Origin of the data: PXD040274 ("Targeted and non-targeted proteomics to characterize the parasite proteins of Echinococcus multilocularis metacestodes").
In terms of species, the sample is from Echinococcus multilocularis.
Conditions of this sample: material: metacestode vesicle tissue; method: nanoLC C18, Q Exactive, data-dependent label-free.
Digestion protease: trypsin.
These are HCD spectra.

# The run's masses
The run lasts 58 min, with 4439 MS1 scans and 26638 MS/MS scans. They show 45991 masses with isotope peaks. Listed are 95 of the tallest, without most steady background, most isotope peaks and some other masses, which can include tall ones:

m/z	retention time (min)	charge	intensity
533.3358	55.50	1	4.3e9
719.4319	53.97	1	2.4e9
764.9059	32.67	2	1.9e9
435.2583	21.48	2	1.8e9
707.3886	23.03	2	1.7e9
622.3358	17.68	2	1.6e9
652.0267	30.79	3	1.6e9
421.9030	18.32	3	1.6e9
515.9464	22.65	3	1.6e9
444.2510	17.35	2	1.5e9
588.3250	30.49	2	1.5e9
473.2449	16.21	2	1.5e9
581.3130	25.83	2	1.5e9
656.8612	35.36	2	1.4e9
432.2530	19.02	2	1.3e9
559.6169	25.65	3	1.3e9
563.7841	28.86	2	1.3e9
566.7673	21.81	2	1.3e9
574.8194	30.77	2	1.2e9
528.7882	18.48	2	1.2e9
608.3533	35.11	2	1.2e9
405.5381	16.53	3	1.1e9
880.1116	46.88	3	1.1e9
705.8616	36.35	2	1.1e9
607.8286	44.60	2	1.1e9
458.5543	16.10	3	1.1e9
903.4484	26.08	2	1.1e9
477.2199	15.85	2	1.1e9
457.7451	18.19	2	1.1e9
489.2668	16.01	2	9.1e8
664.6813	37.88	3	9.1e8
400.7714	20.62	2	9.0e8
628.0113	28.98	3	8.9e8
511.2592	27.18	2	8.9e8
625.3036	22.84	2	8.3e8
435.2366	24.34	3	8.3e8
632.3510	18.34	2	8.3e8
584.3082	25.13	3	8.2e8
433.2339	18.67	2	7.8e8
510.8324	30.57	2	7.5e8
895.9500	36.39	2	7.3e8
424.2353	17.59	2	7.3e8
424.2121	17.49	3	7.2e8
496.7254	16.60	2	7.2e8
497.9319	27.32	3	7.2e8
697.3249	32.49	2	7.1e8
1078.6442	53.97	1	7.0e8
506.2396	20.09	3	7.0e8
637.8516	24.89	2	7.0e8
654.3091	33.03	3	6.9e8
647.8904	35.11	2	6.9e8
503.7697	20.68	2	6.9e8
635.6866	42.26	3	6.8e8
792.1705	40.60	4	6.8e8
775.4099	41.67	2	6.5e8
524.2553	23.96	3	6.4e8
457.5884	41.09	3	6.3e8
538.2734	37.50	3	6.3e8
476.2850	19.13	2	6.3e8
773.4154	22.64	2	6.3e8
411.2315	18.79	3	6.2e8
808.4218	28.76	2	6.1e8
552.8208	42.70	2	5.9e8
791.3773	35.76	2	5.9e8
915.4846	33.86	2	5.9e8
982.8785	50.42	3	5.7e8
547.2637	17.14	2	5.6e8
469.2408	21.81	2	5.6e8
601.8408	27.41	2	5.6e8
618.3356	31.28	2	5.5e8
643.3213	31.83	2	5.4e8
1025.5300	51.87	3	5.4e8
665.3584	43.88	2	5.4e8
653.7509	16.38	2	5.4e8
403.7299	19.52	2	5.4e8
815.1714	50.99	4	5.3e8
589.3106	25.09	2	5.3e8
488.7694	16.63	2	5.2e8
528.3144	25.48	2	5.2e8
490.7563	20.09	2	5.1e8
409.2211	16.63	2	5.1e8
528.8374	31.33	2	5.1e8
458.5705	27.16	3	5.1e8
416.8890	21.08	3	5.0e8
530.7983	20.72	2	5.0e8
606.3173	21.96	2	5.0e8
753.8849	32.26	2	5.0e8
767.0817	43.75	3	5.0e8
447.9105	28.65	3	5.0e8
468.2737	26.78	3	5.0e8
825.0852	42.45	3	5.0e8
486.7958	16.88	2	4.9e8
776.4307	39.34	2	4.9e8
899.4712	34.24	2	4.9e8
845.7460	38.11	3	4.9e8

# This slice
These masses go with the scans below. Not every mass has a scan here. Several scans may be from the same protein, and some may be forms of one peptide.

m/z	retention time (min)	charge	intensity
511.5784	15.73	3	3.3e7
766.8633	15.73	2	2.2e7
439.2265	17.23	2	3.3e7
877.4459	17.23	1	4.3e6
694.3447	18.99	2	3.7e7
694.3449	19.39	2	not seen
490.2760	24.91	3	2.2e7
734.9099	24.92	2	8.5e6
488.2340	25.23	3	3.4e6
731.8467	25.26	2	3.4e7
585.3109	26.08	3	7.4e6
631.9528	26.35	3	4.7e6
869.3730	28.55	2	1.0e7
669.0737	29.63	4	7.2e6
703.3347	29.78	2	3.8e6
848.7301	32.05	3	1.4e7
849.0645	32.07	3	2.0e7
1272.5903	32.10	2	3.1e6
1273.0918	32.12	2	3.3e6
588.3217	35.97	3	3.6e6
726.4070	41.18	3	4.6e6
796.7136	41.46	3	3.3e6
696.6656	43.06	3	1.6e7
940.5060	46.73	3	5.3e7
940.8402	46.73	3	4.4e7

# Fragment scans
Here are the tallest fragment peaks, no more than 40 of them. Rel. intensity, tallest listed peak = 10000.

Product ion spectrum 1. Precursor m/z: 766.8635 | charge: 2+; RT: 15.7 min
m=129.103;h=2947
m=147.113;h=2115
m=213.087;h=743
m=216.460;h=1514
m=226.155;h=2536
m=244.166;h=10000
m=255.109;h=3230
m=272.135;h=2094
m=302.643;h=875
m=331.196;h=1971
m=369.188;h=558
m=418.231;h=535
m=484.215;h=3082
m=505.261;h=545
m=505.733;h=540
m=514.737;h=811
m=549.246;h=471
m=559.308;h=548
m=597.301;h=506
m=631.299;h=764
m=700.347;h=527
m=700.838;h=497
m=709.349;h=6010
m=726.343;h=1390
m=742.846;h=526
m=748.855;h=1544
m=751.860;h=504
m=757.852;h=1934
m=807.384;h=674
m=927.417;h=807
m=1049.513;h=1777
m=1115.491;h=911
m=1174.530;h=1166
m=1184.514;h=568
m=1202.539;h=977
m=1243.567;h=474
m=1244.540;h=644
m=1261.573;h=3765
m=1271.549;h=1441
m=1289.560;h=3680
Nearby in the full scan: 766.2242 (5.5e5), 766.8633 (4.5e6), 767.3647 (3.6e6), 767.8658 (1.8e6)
Labelled peaks: y2 (244.166) | y13++ (709.349) | a12 (1261.573) | b12 (1289.560) | b2-NH3 (255.109) | b4 (484.215) | y1-H2O (129.103) | y2-H2O (226.155) | y1 (147.113) | b2 (272.135) | y3 (331.196) | prec-H2O++ (757.852) | y10 (1049.513) | b12-H2O (1271.549) | b6 (726.343) | a11 (1174.530) | b11 (1202.539) | b10 (1115.491) | b9++ (514.737) | b8 (927.417) | y12++ (631.299) | PD internal (213.087) | y8 (807.384) | b11-H2O (1184.514) | b3 (369.188) | y5 (505.261) | b9-H2O++ (505.733) | y4 (418.231) | y13-H2O++ (700.347) | b5 (597.301) | y13-NH3++ (700.838) | b10-H2O++ (549.246)
Match: DRPDLESNTSSSPK (0.99)

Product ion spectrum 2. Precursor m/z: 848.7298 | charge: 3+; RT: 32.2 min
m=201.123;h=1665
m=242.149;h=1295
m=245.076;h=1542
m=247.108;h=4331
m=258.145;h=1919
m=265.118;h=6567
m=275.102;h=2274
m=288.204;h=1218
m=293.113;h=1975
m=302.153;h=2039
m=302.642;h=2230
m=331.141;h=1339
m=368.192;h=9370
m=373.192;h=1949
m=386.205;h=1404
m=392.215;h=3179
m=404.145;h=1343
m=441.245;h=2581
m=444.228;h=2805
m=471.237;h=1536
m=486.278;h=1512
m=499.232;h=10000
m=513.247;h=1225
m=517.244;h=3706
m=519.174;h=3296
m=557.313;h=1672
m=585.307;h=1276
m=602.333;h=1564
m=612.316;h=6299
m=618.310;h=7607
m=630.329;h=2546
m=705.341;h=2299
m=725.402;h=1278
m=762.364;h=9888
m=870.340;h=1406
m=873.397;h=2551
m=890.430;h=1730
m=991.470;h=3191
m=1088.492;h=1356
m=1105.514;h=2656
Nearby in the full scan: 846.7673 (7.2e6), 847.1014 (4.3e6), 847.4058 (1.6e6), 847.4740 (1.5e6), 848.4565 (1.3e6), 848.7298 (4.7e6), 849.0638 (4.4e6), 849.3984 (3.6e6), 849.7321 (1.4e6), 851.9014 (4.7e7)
Labelled peaks: y8 (762.364) | y6 (618.310) | a2 (265.118) | b4-H2O (519.174) | y10 (991.470) | y4 (392.215) | y11 (1105.514) | y9-NH3 (873.397) | y7 (705.341) | b2-H2O (275.102) | b2 (293.113) | y9 (890.430) | y2-NH3 (201.123) | ED internal (245.076) | y11-NH3 (1088.492) | b3-H2O (404.145)
Match: EYEDLANKFESLNTQGSPESSAK (0.90)

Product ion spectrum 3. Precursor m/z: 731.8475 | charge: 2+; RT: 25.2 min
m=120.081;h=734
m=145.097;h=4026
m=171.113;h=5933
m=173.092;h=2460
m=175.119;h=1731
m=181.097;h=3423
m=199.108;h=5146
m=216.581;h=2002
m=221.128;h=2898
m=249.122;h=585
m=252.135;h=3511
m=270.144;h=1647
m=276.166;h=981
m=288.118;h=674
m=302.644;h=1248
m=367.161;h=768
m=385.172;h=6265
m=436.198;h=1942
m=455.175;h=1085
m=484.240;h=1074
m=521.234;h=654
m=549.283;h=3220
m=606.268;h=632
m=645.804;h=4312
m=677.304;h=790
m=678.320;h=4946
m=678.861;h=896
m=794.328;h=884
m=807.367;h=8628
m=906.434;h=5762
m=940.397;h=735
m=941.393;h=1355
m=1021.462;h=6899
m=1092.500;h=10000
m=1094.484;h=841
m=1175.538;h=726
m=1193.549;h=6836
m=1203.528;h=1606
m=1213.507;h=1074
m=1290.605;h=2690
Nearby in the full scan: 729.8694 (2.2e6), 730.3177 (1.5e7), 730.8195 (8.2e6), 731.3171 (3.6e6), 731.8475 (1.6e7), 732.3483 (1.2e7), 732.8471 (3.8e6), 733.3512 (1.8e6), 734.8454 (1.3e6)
Labelled peaks: y9 (1092.500) | y6 (807.367) | y8 (1021.462) | y10 (1193.549) | PTAD internal (385.172) | PT-CO internal (171.113) | y7 (906.434) | PT internal (199.108) | y5 (678.320) | y11++ (645.804) | a2 (145.097) | b3-H2O (252.135) | PT-H2O internal (181.097) | y4 (549.283) | y11 (1290.605) | b2 (173.092) | y3 (436.198) | y1 (175.119) | b3 (270.144) | PTADV internal (484.240) | y2 (276.166) | y10-H2O (1175.538) | TAD internal (288.118)
Match: TAPTADVEELC[Carbamidomethyl]TR (0.99)

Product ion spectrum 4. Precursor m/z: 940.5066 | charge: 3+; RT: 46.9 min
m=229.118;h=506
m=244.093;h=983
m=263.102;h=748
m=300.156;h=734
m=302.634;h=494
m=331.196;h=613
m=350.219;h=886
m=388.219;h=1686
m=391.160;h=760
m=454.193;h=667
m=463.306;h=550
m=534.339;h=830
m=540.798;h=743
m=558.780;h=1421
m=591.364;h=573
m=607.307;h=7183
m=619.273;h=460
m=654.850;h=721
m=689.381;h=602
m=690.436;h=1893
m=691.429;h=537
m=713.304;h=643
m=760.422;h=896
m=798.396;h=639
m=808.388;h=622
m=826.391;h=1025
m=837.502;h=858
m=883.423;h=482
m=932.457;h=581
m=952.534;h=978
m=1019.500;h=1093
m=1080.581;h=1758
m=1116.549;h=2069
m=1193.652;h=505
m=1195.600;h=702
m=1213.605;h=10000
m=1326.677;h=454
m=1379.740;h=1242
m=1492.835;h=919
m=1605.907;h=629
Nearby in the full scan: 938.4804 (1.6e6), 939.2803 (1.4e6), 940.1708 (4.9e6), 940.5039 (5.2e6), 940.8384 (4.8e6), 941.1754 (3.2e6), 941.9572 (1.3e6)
Labelled peaks: y13 (1213.605) | y13++ (607.307) | y12 (1116.549) | b7 (690.436) | b10 (1080.581) | y4 (388.219) | y12++ (558.780) | b13 (1379.740) | y11 (1019.500) | DQ internal (244.093) | b9 (952.534) | b14 (1492.835) | y8 (760.422) | b3 (350.219) | b8 (837.502) | b5 (534.339) | FDQ internal (391.160) | FD internal (263.102) | b10++ (540.798) | IDA internal (300.156) | b12++ (654.850) | y13-H2O (1195.600) | PPSGD internal (454.193) | b15 (1605.907) | y3 (331.196) | y7 (689.381) | y10 (932.457) | b6 (591.364) | b4 (463.306) | ID internal (229.118) | b11 (1193.652) | y14 (1326.677)
Match: LVHLAGVFDQIDALLPPSGDASTIGPSK selected as M+1 (0.99)

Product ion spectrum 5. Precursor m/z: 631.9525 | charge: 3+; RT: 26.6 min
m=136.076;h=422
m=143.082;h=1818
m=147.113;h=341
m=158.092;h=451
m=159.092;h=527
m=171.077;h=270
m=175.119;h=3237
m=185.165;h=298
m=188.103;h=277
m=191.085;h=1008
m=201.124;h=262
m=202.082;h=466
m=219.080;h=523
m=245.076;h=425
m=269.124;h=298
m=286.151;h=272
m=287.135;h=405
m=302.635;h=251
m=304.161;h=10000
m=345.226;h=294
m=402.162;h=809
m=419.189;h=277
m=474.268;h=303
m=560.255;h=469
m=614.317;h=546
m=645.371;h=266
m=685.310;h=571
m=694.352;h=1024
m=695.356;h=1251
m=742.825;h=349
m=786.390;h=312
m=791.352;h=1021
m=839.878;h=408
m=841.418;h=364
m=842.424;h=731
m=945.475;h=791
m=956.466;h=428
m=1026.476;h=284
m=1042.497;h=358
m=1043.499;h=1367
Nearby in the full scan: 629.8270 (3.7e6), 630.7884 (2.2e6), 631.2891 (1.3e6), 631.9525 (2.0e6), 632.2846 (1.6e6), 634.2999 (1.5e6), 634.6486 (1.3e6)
Labelled peaks: y1 (175.119) | y13++ (791.352) | y11++ (685.310) | y14+++ (560.255) | y1-NH3 (158.092) | y14++ (839.878) | y12++ (742.825) | a2 (188.103)
Match: NTPPDFESNSDDLMRR (0.90)
Likely co-fragmented peptide: SMSNFGYEVAR, charge 2, m/z 630.79; its peaks: b2 (219.080) | y3 (345.226) | y4 (474.268) | y6 (694.352) | y7 (841.418) | y9 (1042.497)

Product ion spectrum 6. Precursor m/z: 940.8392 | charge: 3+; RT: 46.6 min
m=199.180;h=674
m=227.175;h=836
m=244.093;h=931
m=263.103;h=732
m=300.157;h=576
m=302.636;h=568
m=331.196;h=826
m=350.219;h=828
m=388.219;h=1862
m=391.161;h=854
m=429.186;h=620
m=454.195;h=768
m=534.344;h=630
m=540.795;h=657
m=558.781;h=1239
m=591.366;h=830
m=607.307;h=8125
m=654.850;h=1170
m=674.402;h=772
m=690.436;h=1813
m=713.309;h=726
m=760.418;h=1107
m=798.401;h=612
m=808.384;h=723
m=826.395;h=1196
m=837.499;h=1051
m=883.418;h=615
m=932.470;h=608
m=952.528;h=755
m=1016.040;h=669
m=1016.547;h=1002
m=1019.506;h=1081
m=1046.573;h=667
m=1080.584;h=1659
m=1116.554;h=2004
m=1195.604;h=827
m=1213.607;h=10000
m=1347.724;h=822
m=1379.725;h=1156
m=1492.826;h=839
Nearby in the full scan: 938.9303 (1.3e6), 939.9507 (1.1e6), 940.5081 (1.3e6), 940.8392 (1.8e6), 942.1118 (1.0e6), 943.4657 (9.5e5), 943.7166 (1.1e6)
Labelled peaks: y13 (1213.607) | y13++ (607.307) | y12 (1116.554) | y4 (388.219) | b7 (690.436) | b10 (1080.584) | y12++ (558.781) | b12++ (654.850) | b13 (1379.725) | y8 (760.418) | y11 (1019.506) | b8 (837.499) | DQ internal (244.093) | FDQ internal (391.161) | b14 (1492.826) | LL internal (227.175) | b6 (591.366) | b3 (350.219) | y13-H2O (1195.604) | y3 (331.196) | PPSGD internal (454.195) | b9 (952.528) | FD internal (263.103) | LL-CO internal (199.180) | b10++ (540.795) | b5 (534.344) | y10 (932.470) | IDA internal (300.157)
Match: LVHLAGVFDQIDALLPPSGDASTIGPSK selected as M+2 (0.99)

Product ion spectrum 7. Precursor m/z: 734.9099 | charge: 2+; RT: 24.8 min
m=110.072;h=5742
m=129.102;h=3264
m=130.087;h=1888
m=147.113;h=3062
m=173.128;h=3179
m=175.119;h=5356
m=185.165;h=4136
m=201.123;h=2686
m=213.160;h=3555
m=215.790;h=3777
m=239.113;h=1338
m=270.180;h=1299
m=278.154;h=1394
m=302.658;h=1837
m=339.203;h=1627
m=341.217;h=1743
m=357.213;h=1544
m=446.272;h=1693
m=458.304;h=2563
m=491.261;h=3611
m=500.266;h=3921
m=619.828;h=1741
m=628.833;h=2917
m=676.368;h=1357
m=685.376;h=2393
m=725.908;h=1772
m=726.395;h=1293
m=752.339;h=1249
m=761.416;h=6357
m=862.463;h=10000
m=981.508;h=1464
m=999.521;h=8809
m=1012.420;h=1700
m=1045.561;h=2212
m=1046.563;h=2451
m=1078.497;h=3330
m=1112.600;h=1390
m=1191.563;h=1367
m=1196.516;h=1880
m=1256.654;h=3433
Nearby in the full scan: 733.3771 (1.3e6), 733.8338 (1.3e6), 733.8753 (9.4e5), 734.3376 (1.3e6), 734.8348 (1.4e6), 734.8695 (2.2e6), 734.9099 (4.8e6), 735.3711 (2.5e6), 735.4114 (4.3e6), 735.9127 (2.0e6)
Labelled peaks: y8 (862.463) | y9 (999.521) | y7 (761.416) | immonium H (110.072) | y1 (175.119) | a2 (185.165) | y9++ (500.266) | y9-H2O++ (491.261) | b2 (213.160) | y12 (1256.654) | SL-CO internal (173.128) | y12++ (628.833) | SL internal (201.123) | y4 (458.304) | y13++ (685.376) | prec-H2O++ (725.908) | y12-H2O++ (619.828) | b4-H2O (339.203) | b4 (357.213) | y9-H2O (981.508) | y10 (1112.600) | y13-H2O++ (676.368) | HT internal (239.113) | b3 (270.180) | prec-NH3++ (726.395)
Match: VLGSLHTSSEAVLR (0.99)

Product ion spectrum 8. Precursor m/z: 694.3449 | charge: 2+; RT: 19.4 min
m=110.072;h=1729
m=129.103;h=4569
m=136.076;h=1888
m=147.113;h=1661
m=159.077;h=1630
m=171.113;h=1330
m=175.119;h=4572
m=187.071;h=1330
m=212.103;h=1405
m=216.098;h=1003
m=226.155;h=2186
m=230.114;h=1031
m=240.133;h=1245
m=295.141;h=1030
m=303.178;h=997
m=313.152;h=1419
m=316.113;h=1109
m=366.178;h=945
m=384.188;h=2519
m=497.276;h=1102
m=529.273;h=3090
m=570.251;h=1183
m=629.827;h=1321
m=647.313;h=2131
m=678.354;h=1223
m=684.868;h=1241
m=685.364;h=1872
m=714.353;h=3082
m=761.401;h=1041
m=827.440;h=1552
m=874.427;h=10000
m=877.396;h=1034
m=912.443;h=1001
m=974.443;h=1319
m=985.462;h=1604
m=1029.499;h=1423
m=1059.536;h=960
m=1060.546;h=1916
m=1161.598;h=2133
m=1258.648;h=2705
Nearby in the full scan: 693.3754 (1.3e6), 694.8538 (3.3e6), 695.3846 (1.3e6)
Labelled peaks: y1 (175.119) | y4 (529.273) | y6 (714.353) | y7 (827.440) | y9 (1029.499) | b2 (171.113) | b3-H2O (240.133) | y2 (303.178)
Match: LGSTSDLGQPEQR (0.99)

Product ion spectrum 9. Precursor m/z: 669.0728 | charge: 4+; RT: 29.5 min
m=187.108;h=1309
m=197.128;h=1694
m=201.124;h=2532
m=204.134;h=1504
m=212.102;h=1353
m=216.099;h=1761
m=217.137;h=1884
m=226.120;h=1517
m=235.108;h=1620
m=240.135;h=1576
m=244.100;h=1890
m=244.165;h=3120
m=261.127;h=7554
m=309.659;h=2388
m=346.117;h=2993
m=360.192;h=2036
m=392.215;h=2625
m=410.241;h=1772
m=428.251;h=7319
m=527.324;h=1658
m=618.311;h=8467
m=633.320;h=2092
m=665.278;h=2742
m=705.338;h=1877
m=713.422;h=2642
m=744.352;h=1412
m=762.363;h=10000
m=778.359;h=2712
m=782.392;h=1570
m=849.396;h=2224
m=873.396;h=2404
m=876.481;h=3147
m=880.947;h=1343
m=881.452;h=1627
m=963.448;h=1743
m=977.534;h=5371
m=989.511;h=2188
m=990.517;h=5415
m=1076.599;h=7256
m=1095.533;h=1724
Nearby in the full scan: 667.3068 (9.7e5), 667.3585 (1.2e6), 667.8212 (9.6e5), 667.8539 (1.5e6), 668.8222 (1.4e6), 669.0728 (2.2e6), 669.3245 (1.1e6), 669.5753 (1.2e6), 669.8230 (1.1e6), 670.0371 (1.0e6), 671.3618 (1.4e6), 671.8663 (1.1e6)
Labelled peaks: y8 (762.363) | y6 (618.311) | y5++ (261.127) | b5 (665.278) | b6 (778.359) | y4 (392.215) | y2-NH3 (201.124) | y9-NH3 (873.396) | y6++ (309.659) | b7 (849.396) | y7 (705.338) | NT internal (216.099) | b8 (963.448) | b2-H2O (240.135) | y8-H2O (744.352)
Match: KEYEDLANKFESLNTQGSPESSAK selected as M+1 (0.85)

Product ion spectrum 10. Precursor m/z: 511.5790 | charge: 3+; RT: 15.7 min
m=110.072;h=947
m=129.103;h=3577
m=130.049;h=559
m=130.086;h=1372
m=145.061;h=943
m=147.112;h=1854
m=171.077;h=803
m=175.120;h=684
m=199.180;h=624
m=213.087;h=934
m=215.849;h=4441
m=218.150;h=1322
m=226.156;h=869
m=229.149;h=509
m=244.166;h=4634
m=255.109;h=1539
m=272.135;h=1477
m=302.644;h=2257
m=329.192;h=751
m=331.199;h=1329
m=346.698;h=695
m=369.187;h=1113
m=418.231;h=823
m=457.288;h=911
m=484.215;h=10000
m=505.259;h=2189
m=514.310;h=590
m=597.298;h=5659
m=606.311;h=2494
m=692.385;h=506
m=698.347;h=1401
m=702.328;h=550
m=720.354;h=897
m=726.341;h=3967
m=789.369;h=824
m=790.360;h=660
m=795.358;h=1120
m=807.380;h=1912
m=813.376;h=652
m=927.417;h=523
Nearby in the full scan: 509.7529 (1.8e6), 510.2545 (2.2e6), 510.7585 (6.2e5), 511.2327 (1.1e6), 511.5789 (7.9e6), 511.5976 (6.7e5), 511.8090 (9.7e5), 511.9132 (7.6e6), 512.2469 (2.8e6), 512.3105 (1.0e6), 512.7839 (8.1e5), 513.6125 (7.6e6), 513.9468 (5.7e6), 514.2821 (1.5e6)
Same neutral mass as scan 1, at another charge and at about the same time. The peaks in common include scan 1's b6, b8, y1, y2, y3, y4, y5 and y8.
Labelled peaks: b4 (484.215) | b5 (597.298) | y2 (244.166) | b6 (726.341) | y1-H2O (129.103) | y6 (606.311) | y5 (505.259) | y8 (807.380) | y1 (147.112) | b2-NH3 (255.109) | b2 (272.135) | a6 (698.347) | y1-NH3 (130.086) | y3 (331.199) | b7-H2O (795.358) | b3 (369.187) | PD internal (213.087) | y7 (720.354) | y2-H2O (226.156) | y8-H2O (789.369) | y4 (418.231) | y8-NH3 (790.360) | b7 (813.376) | b8 (927.417)
Match: DRPDLESNTSSSPK (0.99)

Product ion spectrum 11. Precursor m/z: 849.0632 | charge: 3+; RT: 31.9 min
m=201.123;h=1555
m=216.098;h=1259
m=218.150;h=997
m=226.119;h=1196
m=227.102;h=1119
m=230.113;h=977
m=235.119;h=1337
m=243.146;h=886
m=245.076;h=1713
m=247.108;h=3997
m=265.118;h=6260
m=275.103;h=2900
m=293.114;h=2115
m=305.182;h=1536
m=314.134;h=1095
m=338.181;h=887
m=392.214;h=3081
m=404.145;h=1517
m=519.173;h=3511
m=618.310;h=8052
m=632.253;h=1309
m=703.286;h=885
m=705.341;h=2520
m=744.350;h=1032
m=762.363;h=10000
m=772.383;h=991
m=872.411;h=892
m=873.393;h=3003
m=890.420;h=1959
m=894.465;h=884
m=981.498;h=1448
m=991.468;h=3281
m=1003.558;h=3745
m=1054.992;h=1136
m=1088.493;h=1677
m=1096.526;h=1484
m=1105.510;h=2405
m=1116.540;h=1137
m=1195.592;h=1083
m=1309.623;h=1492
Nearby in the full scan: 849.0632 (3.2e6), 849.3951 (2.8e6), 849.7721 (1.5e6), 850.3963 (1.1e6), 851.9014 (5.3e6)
Labelled peaks: y8 (762.363) | y6 (618.310) | a2 (265.118) | b4-H2O (519.173) | y10 (991.468) | y4 (392.214) | y9-NH3 (873.393) | b2-H2O (275.103) | y7 (705.341) | y11 (1105.510) | b2 (293.114) | y9 (890.420) | ED internal (245.076) | y11-NH3 (1088.493) | y2-NH3 (201.123) | y3 (305.182) | b3-H2O (404.145) | b5-H2O (632.253) | NT internal (216.098) | PE internal (227.102) | SPE internal (314.134) | y8-H2O (744.350) | y2 (218.150) | TQ internal (230.113) | y9-H2O (872.411) | NK internal (243.146)
Match: EYEDLANKFESLNTQGSPESSAK selected as M+1 (0.90)

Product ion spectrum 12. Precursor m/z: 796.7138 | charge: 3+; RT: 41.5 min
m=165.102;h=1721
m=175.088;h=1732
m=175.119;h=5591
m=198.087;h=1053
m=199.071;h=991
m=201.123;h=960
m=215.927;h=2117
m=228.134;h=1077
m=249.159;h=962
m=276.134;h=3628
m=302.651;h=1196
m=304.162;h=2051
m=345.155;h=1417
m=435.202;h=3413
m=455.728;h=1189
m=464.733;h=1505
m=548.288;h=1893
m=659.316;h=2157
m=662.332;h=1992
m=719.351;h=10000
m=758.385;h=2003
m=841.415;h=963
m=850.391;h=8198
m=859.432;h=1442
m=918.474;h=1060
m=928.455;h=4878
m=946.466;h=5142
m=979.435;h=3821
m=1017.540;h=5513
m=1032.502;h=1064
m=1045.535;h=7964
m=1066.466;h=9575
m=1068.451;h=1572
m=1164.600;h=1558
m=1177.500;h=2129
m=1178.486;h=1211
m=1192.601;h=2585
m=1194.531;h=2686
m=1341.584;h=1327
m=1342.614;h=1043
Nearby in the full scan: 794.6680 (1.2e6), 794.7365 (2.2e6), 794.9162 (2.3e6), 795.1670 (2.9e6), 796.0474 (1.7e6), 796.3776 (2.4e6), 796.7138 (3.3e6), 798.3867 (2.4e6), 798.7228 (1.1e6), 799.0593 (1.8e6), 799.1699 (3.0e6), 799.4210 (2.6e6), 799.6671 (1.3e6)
Labelled peaks: y6 (719.351) | y9 (1066.466) | y7 (850.391) | b9 (1045.535) | y1 (175.119) | a9 (1017.540) | b8 (946.466) | b8-H2O (928.455) | y8 (979.435) | FQ internal (276.134) | y3 (435.202) | y10 (1194.531) | b10 (1192.601) | b5 (659.316) | y10-NH3 (1177.500) | y2 (304.162) | b6 (758.385) | y5 (662.332) | y4 (548.288) | b8-H2O++ (464.733) | b7 (859.432) | y11 (1341.584) | NI internal (228.134) | a8 (918.474) | b7-H2O (841.415) | b3++ (201.123)
Match: MIREEVTSVFQSEMGNIMER selected as M+2 (0.99)

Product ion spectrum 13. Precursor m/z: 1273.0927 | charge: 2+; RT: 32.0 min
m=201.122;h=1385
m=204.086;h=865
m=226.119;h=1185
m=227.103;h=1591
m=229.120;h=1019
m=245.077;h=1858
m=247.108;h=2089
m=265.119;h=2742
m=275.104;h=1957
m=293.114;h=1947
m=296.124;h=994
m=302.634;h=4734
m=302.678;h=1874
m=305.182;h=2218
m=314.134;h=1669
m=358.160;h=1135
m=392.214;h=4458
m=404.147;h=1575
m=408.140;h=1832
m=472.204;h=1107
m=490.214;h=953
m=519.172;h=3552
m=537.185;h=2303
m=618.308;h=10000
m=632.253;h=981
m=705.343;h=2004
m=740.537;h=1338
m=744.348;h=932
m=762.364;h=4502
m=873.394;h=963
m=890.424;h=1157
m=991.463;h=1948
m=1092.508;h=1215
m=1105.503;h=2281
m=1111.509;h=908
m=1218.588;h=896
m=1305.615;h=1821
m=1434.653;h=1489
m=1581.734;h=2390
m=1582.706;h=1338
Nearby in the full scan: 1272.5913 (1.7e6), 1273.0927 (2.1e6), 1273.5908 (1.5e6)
Labelled peaks: y6 (618.308) | y8 (762.364) | y4 (392.214) | b4-H2O (519.172) | a2 (265.119) | y15 (1581.734) | b4 (537.185) | y11 (1105.503) | y3 (305.182) | y7 (705.343) | b2-H2O (275.104) | y10 (991.463) | b2 (293.114) | ED internal (245.077) | YED internal (408.140) | y13 (1305.615) | SPE internal (314.134) | PE internal (227.103) | b3-H2O (404.147) | y14 (1434.653) | y2-NH3 (201.122) | b9-H2O (1092.508) | y9 (890.424) | EDL internal (358.160) | PESSA internal (472.204) | DL internal (229.120) | SPE-H2O internal (296.124) | b5-H2O (632.253) | y9-NH3 (873.394) | y8-H2O (744.348) | b20-H2O++ (1111.509) | y12 (1218.588)
Match: EYEDLANKFESLNTQGSPESSAK selected as M+1 (0.98)

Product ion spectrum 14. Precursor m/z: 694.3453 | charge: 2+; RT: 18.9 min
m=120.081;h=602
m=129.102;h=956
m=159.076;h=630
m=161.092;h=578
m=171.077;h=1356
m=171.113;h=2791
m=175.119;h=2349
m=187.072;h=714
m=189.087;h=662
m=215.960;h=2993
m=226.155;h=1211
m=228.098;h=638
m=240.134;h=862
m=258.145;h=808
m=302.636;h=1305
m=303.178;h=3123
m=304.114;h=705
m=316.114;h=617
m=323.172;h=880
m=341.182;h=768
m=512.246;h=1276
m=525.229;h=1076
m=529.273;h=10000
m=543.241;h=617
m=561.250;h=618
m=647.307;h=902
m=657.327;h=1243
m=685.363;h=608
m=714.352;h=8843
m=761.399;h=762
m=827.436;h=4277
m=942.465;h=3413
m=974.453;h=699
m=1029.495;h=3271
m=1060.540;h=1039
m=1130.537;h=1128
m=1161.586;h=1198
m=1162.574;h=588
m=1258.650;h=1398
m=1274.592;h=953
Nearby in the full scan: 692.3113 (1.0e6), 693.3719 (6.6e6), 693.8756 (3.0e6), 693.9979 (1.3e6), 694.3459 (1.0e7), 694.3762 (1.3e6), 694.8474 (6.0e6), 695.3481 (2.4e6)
Same precursor as scan 8 and at about the same time. Shared peaks include that scan's b2, y1, y2, y4, y6, y7 and y9.
Labelled peaks: y4 (529.273) | y6 (714.352) | y7 (827.436) | y8 (942.465) | y9 (1029.495) | y2 (303.178) | b2 (171.113) | y1 (175.119) | ST-H2O internal (171.077) | y4-NH3 (512.246) | y5 (657.327) | y10 (1130.537) | y12 (1274.592) | b3-H2O (240.134) | b3 (258.145) | b4-H2O (341.182) | TSD internal (304.114) | ST internal (189.087) | b6 (561.250) | b6-H2O (543.241) | ST-CO internal (161.092)
Match: LGSTSDLGQPEQR (0.99)

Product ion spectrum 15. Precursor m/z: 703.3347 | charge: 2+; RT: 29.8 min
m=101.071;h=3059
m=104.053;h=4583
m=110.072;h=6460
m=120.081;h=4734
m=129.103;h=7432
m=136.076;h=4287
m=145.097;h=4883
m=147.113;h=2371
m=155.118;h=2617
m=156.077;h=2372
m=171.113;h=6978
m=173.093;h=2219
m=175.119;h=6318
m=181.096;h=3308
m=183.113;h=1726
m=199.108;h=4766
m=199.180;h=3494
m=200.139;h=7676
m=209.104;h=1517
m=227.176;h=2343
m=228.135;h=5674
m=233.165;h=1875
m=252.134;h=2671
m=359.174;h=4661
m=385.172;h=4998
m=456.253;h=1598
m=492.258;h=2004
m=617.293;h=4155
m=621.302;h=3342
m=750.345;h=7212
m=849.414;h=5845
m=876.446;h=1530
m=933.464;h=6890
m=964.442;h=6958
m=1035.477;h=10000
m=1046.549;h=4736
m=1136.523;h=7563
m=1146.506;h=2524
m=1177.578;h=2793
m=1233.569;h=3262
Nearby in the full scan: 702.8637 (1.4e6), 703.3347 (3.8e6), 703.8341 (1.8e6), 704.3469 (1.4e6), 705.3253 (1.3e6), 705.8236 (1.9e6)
Against scan 3, this peptide measures about 57.03 Da lighter. Shared peaks include scan 3's b2 and y1. Moved by the same mass: scan 3's y4 to 492.258, y5 to 621.302, y6 to 750.345, y7 to 849.414, y8 to 964.442.
Labelled peaks: y9 (1035.477) | y10 (1136.523) | y6 (750.345) | y8 (964.442) | y1 (175.119) | y7 (849.414) | PTAD internal (385.172) | a2 (145.097) | y11++ (617.293) | y5 (621.302) | y11 (1233.569) | b3-H2O (252.134) | b2 (173.093) | y4 (492.258)
Match: TAPTADVEELCTR (0.99)

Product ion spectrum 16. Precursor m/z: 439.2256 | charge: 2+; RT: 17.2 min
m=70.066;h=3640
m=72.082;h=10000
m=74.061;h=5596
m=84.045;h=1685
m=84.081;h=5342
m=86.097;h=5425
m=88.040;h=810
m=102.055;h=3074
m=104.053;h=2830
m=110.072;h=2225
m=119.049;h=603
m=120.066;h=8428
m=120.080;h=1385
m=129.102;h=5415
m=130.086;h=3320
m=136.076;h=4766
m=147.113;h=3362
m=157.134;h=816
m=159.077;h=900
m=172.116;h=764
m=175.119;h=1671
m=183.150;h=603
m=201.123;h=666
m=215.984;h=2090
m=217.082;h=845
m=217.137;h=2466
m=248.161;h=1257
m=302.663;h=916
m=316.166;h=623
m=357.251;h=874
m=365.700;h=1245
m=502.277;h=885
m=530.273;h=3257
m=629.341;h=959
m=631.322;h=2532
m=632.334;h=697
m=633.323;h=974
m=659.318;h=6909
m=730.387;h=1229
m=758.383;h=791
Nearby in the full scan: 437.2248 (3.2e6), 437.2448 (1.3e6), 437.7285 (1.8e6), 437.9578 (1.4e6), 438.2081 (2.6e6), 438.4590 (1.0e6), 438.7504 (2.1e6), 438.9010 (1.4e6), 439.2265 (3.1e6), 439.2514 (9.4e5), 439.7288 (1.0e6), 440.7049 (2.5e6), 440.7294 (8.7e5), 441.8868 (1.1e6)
Labelled peaks: immonium V (72.082) | y1 (120.066) | b5 (659.318) | immonium T (74.061) | immonium L/I (86.097) | b4 (530.273) | y1-H2O (102.055) | immonium M (104.053) | a5 (631.322) | a2 (217.137) | immonium E-H2O (84.045) | a6 (730.387) | y5 (633.323) | a4 (502.277) | b6 (758.383) | y2-H2O (201.123)
Match: MIREEVT (0.90)

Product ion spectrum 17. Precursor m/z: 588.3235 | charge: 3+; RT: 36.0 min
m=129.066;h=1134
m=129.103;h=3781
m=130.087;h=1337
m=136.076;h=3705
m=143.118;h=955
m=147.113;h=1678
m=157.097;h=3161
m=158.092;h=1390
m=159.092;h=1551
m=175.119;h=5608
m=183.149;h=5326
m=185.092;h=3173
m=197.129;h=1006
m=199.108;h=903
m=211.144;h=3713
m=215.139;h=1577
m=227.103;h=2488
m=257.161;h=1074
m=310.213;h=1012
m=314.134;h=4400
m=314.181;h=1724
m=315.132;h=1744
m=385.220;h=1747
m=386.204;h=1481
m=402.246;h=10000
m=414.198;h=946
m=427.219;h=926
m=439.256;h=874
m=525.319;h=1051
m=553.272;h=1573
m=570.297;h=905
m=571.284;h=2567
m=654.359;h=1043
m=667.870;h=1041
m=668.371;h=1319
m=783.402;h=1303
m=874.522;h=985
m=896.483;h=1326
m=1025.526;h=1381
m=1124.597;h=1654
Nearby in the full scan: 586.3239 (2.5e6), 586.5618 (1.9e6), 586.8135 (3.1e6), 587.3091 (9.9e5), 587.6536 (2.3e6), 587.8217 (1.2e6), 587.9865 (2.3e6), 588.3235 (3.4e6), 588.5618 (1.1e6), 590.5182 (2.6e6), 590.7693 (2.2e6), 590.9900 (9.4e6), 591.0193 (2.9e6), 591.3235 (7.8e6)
Labelled peaks: none
Match: no confident match

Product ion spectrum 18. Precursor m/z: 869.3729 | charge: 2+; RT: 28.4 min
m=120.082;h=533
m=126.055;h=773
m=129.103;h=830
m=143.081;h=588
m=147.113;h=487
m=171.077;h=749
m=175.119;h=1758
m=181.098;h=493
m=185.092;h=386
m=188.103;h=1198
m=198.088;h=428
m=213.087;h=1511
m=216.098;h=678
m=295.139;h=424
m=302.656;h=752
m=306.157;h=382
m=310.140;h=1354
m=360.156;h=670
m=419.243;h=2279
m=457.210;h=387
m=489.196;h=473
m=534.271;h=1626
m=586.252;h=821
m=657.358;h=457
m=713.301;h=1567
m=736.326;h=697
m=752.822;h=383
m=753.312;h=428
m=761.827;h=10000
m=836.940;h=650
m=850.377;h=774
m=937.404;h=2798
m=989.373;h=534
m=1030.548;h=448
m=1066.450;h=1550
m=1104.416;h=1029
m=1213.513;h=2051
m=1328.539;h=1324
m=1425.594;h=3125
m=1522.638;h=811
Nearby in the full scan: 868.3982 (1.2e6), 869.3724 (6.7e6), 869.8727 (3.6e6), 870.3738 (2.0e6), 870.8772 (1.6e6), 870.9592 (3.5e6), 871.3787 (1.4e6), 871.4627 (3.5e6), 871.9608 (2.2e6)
Against scan 5, the neutral mass is about 156.10 Da lighter. Recurring here: that scan's y1. Moved by the same mass, divided by the ion's charge: scan 5's y13++ to 713.301 (y12++ here), y14++ to 761.827 (y13++ here).
Labelled peaks: y13++ (761.827) | y12 (1425.594) | y8 (937.404) | y3 (419.243) | y10 (1213.513) | y1 (175.119) | y4 (534.271) | y12++ (713.301) | y9 (1066.450) | PD internal (213.087) | PPD internal (310.140) | y11 (1328.539) | a2 (188.103) | PPDFE internal (586.252) | y13 (1522.638) | y7 (850.377) | y6 (736.326) | b2 (216.098) | PDF internal (360.156) | immonium F (120.082) | PDFE internal (489.196) | b2-H2O (198.088) | y13-NH3++ (753.312) | b3-H2O (295.139) | PPDF internal (457.210) | PD-CO internal (185.092) | y13-H2O++ (752.822) | y2 (306.157)
Match: NTPPDFESNSDDLMR (0.99)

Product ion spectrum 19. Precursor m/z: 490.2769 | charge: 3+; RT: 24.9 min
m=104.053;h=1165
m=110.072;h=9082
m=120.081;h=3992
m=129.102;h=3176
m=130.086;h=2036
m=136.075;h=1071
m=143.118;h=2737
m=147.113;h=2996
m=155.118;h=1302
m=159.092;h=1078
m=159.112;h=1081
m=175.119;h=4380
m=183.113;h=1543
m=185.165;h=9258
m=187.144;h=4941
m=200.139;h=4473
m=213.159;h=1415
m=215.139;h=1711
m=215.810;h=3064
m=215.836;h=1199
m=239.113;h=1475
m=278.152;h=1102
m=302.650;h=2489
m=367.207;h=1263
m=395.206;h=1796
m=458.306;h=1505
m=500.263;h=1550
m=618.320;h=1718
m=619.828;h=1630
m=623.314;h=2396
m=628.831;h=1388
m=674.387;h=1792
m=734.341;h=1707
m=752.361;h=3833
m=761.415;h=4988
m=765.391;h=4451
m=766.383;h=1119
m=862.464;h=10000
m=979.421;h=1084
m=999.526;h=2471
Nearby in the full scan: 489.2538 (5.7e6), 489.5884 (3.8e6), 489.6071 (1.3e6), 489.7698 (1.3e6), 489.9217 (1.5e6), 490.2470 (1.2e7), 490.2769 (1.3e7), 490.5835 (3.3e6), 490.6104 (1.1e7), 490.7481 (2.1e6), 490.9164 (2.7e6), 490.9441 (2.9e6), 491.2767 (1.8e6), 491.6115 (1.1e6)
Same neutral mass as scan 7, in a different charge state and at about the same time. Shared peaks include that scan's b2, y1, y4, y7, y8, y9, y9++ and y12++.
Labelled peaks: y8 (862.464) | a2 (185.165) | immonium H (110.072) | y7 (761.415) | y1 (175.119) | y9 (999.526) | GSLH internal (395.206) | y6 (674.387) | y12-H2O++ (619.828) | y9++ (500.263) | y4 (458.306) | HT internal (239.113) | b2 (213.159) | y12++ (628.831)
Match: VLGSLHTSSEAVLR (0.99)

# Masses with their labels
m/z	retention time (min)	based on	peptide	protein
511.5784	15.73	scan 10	DRPDLESNTSSSPK	Expressed conserved protein (A0A087W1Y3)
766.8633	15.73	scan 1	DRPDLESNTSSSPK	Expressed conserved protein (A0A087W1Y3)
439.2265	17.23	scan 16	MIREEVT	Expressed conserved protein (A0A087W1Y3)
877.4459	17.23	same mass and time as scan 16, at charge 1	MIREEVT	Expressed conserved protein (A0A087W1Y3)
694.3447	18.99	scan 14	LGSTSDLGQPEQR	Expressed conserved protein (A0A087W1Y3)
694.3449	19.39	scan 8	LGSTSDLGQPEQR	Expressed conserved protein (A0A087W1Y3)
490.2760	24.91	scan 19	VLGSLHTSSEAVLR	Expressed conserved protein (A0A087W1Y3)
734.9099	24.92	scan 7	VLGSLHTSSEAVLR	Expressed conserved protein (A0A087W1Y3)
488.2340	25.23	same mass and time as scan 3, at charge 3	TAPTADVEELC[Carbamidomethyl]TR	Expressed conserved protein (A0A087W1Y3)
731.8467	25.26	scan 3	TAPTADVEELC[Carbamidomethyl]TR	Expressed conserved protein (A0A087W1Y3)
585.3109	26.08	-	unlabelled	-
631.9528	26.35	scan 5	NTPPDFESNSDDLMRR	Expressed conserved protein (A0A087W1Y3)
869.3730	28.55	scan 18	NTPPDFESNSDDLMR	Expressed conserved protein (A0A087W1Y3)
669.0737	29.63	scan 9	KEYEDLANKFESLNTQGSPESSAK selected as M+1	Expressed conserved protein (A0A087W1Y3)
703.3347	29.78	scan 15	TAPTADVEELCTR	Expressed conserved protein (A0A087W1Y3)
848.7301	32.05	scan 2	EYEDLANKFESLNTQGSPESSAK	Expressed conserved protein (A0A087W1Y3)
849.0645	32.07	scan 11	EYEDLANKFESLNTQGSPESSAK selected as M+1	Expressed conserved protein (A0A087W1Y3)
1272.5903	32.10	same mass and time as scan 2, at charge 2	EYEDLANKFESLNTQGSPESSAK	Expressed conserved protein (A0A087W1Y3)
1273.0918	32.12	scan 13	EYEDLANKFESLNTQGSPESSAK selected as M+1	Expressed conserved protein (A0A087W1Y3)
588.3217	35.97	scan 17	unlabelled	-
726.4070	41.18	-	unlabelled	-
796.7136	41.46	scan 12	MIREEVTSVFQSEMGNIMER selected as M+2	Expressed conserved protein (A0A087W1Y3)
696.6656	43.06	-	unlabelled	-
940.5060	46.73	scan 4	LVHLAGVFDQIDALLPPSGDASTIGPSK selected as M+1	Expressed conserved protein (A0A087W1Y3)
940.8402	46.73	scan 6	LVHLAGVFDQIDALLPPSGDASTIGPSK selected as M+2	Expressed conserved protein (A0A087W1Y3)

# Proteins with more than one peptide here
- Scans 1, 2, 3, 4, 5, 6, 7, 8, 9, 10, 11, 12, 13, 14, 15, 16, 18 and 19: 11 peptides of Expressed conserved protein (EmuJ_000234400, A0A087W1Y3). These scans cover residues 68-97, 112-176, 192-218 and 228-247 of its 386 residues.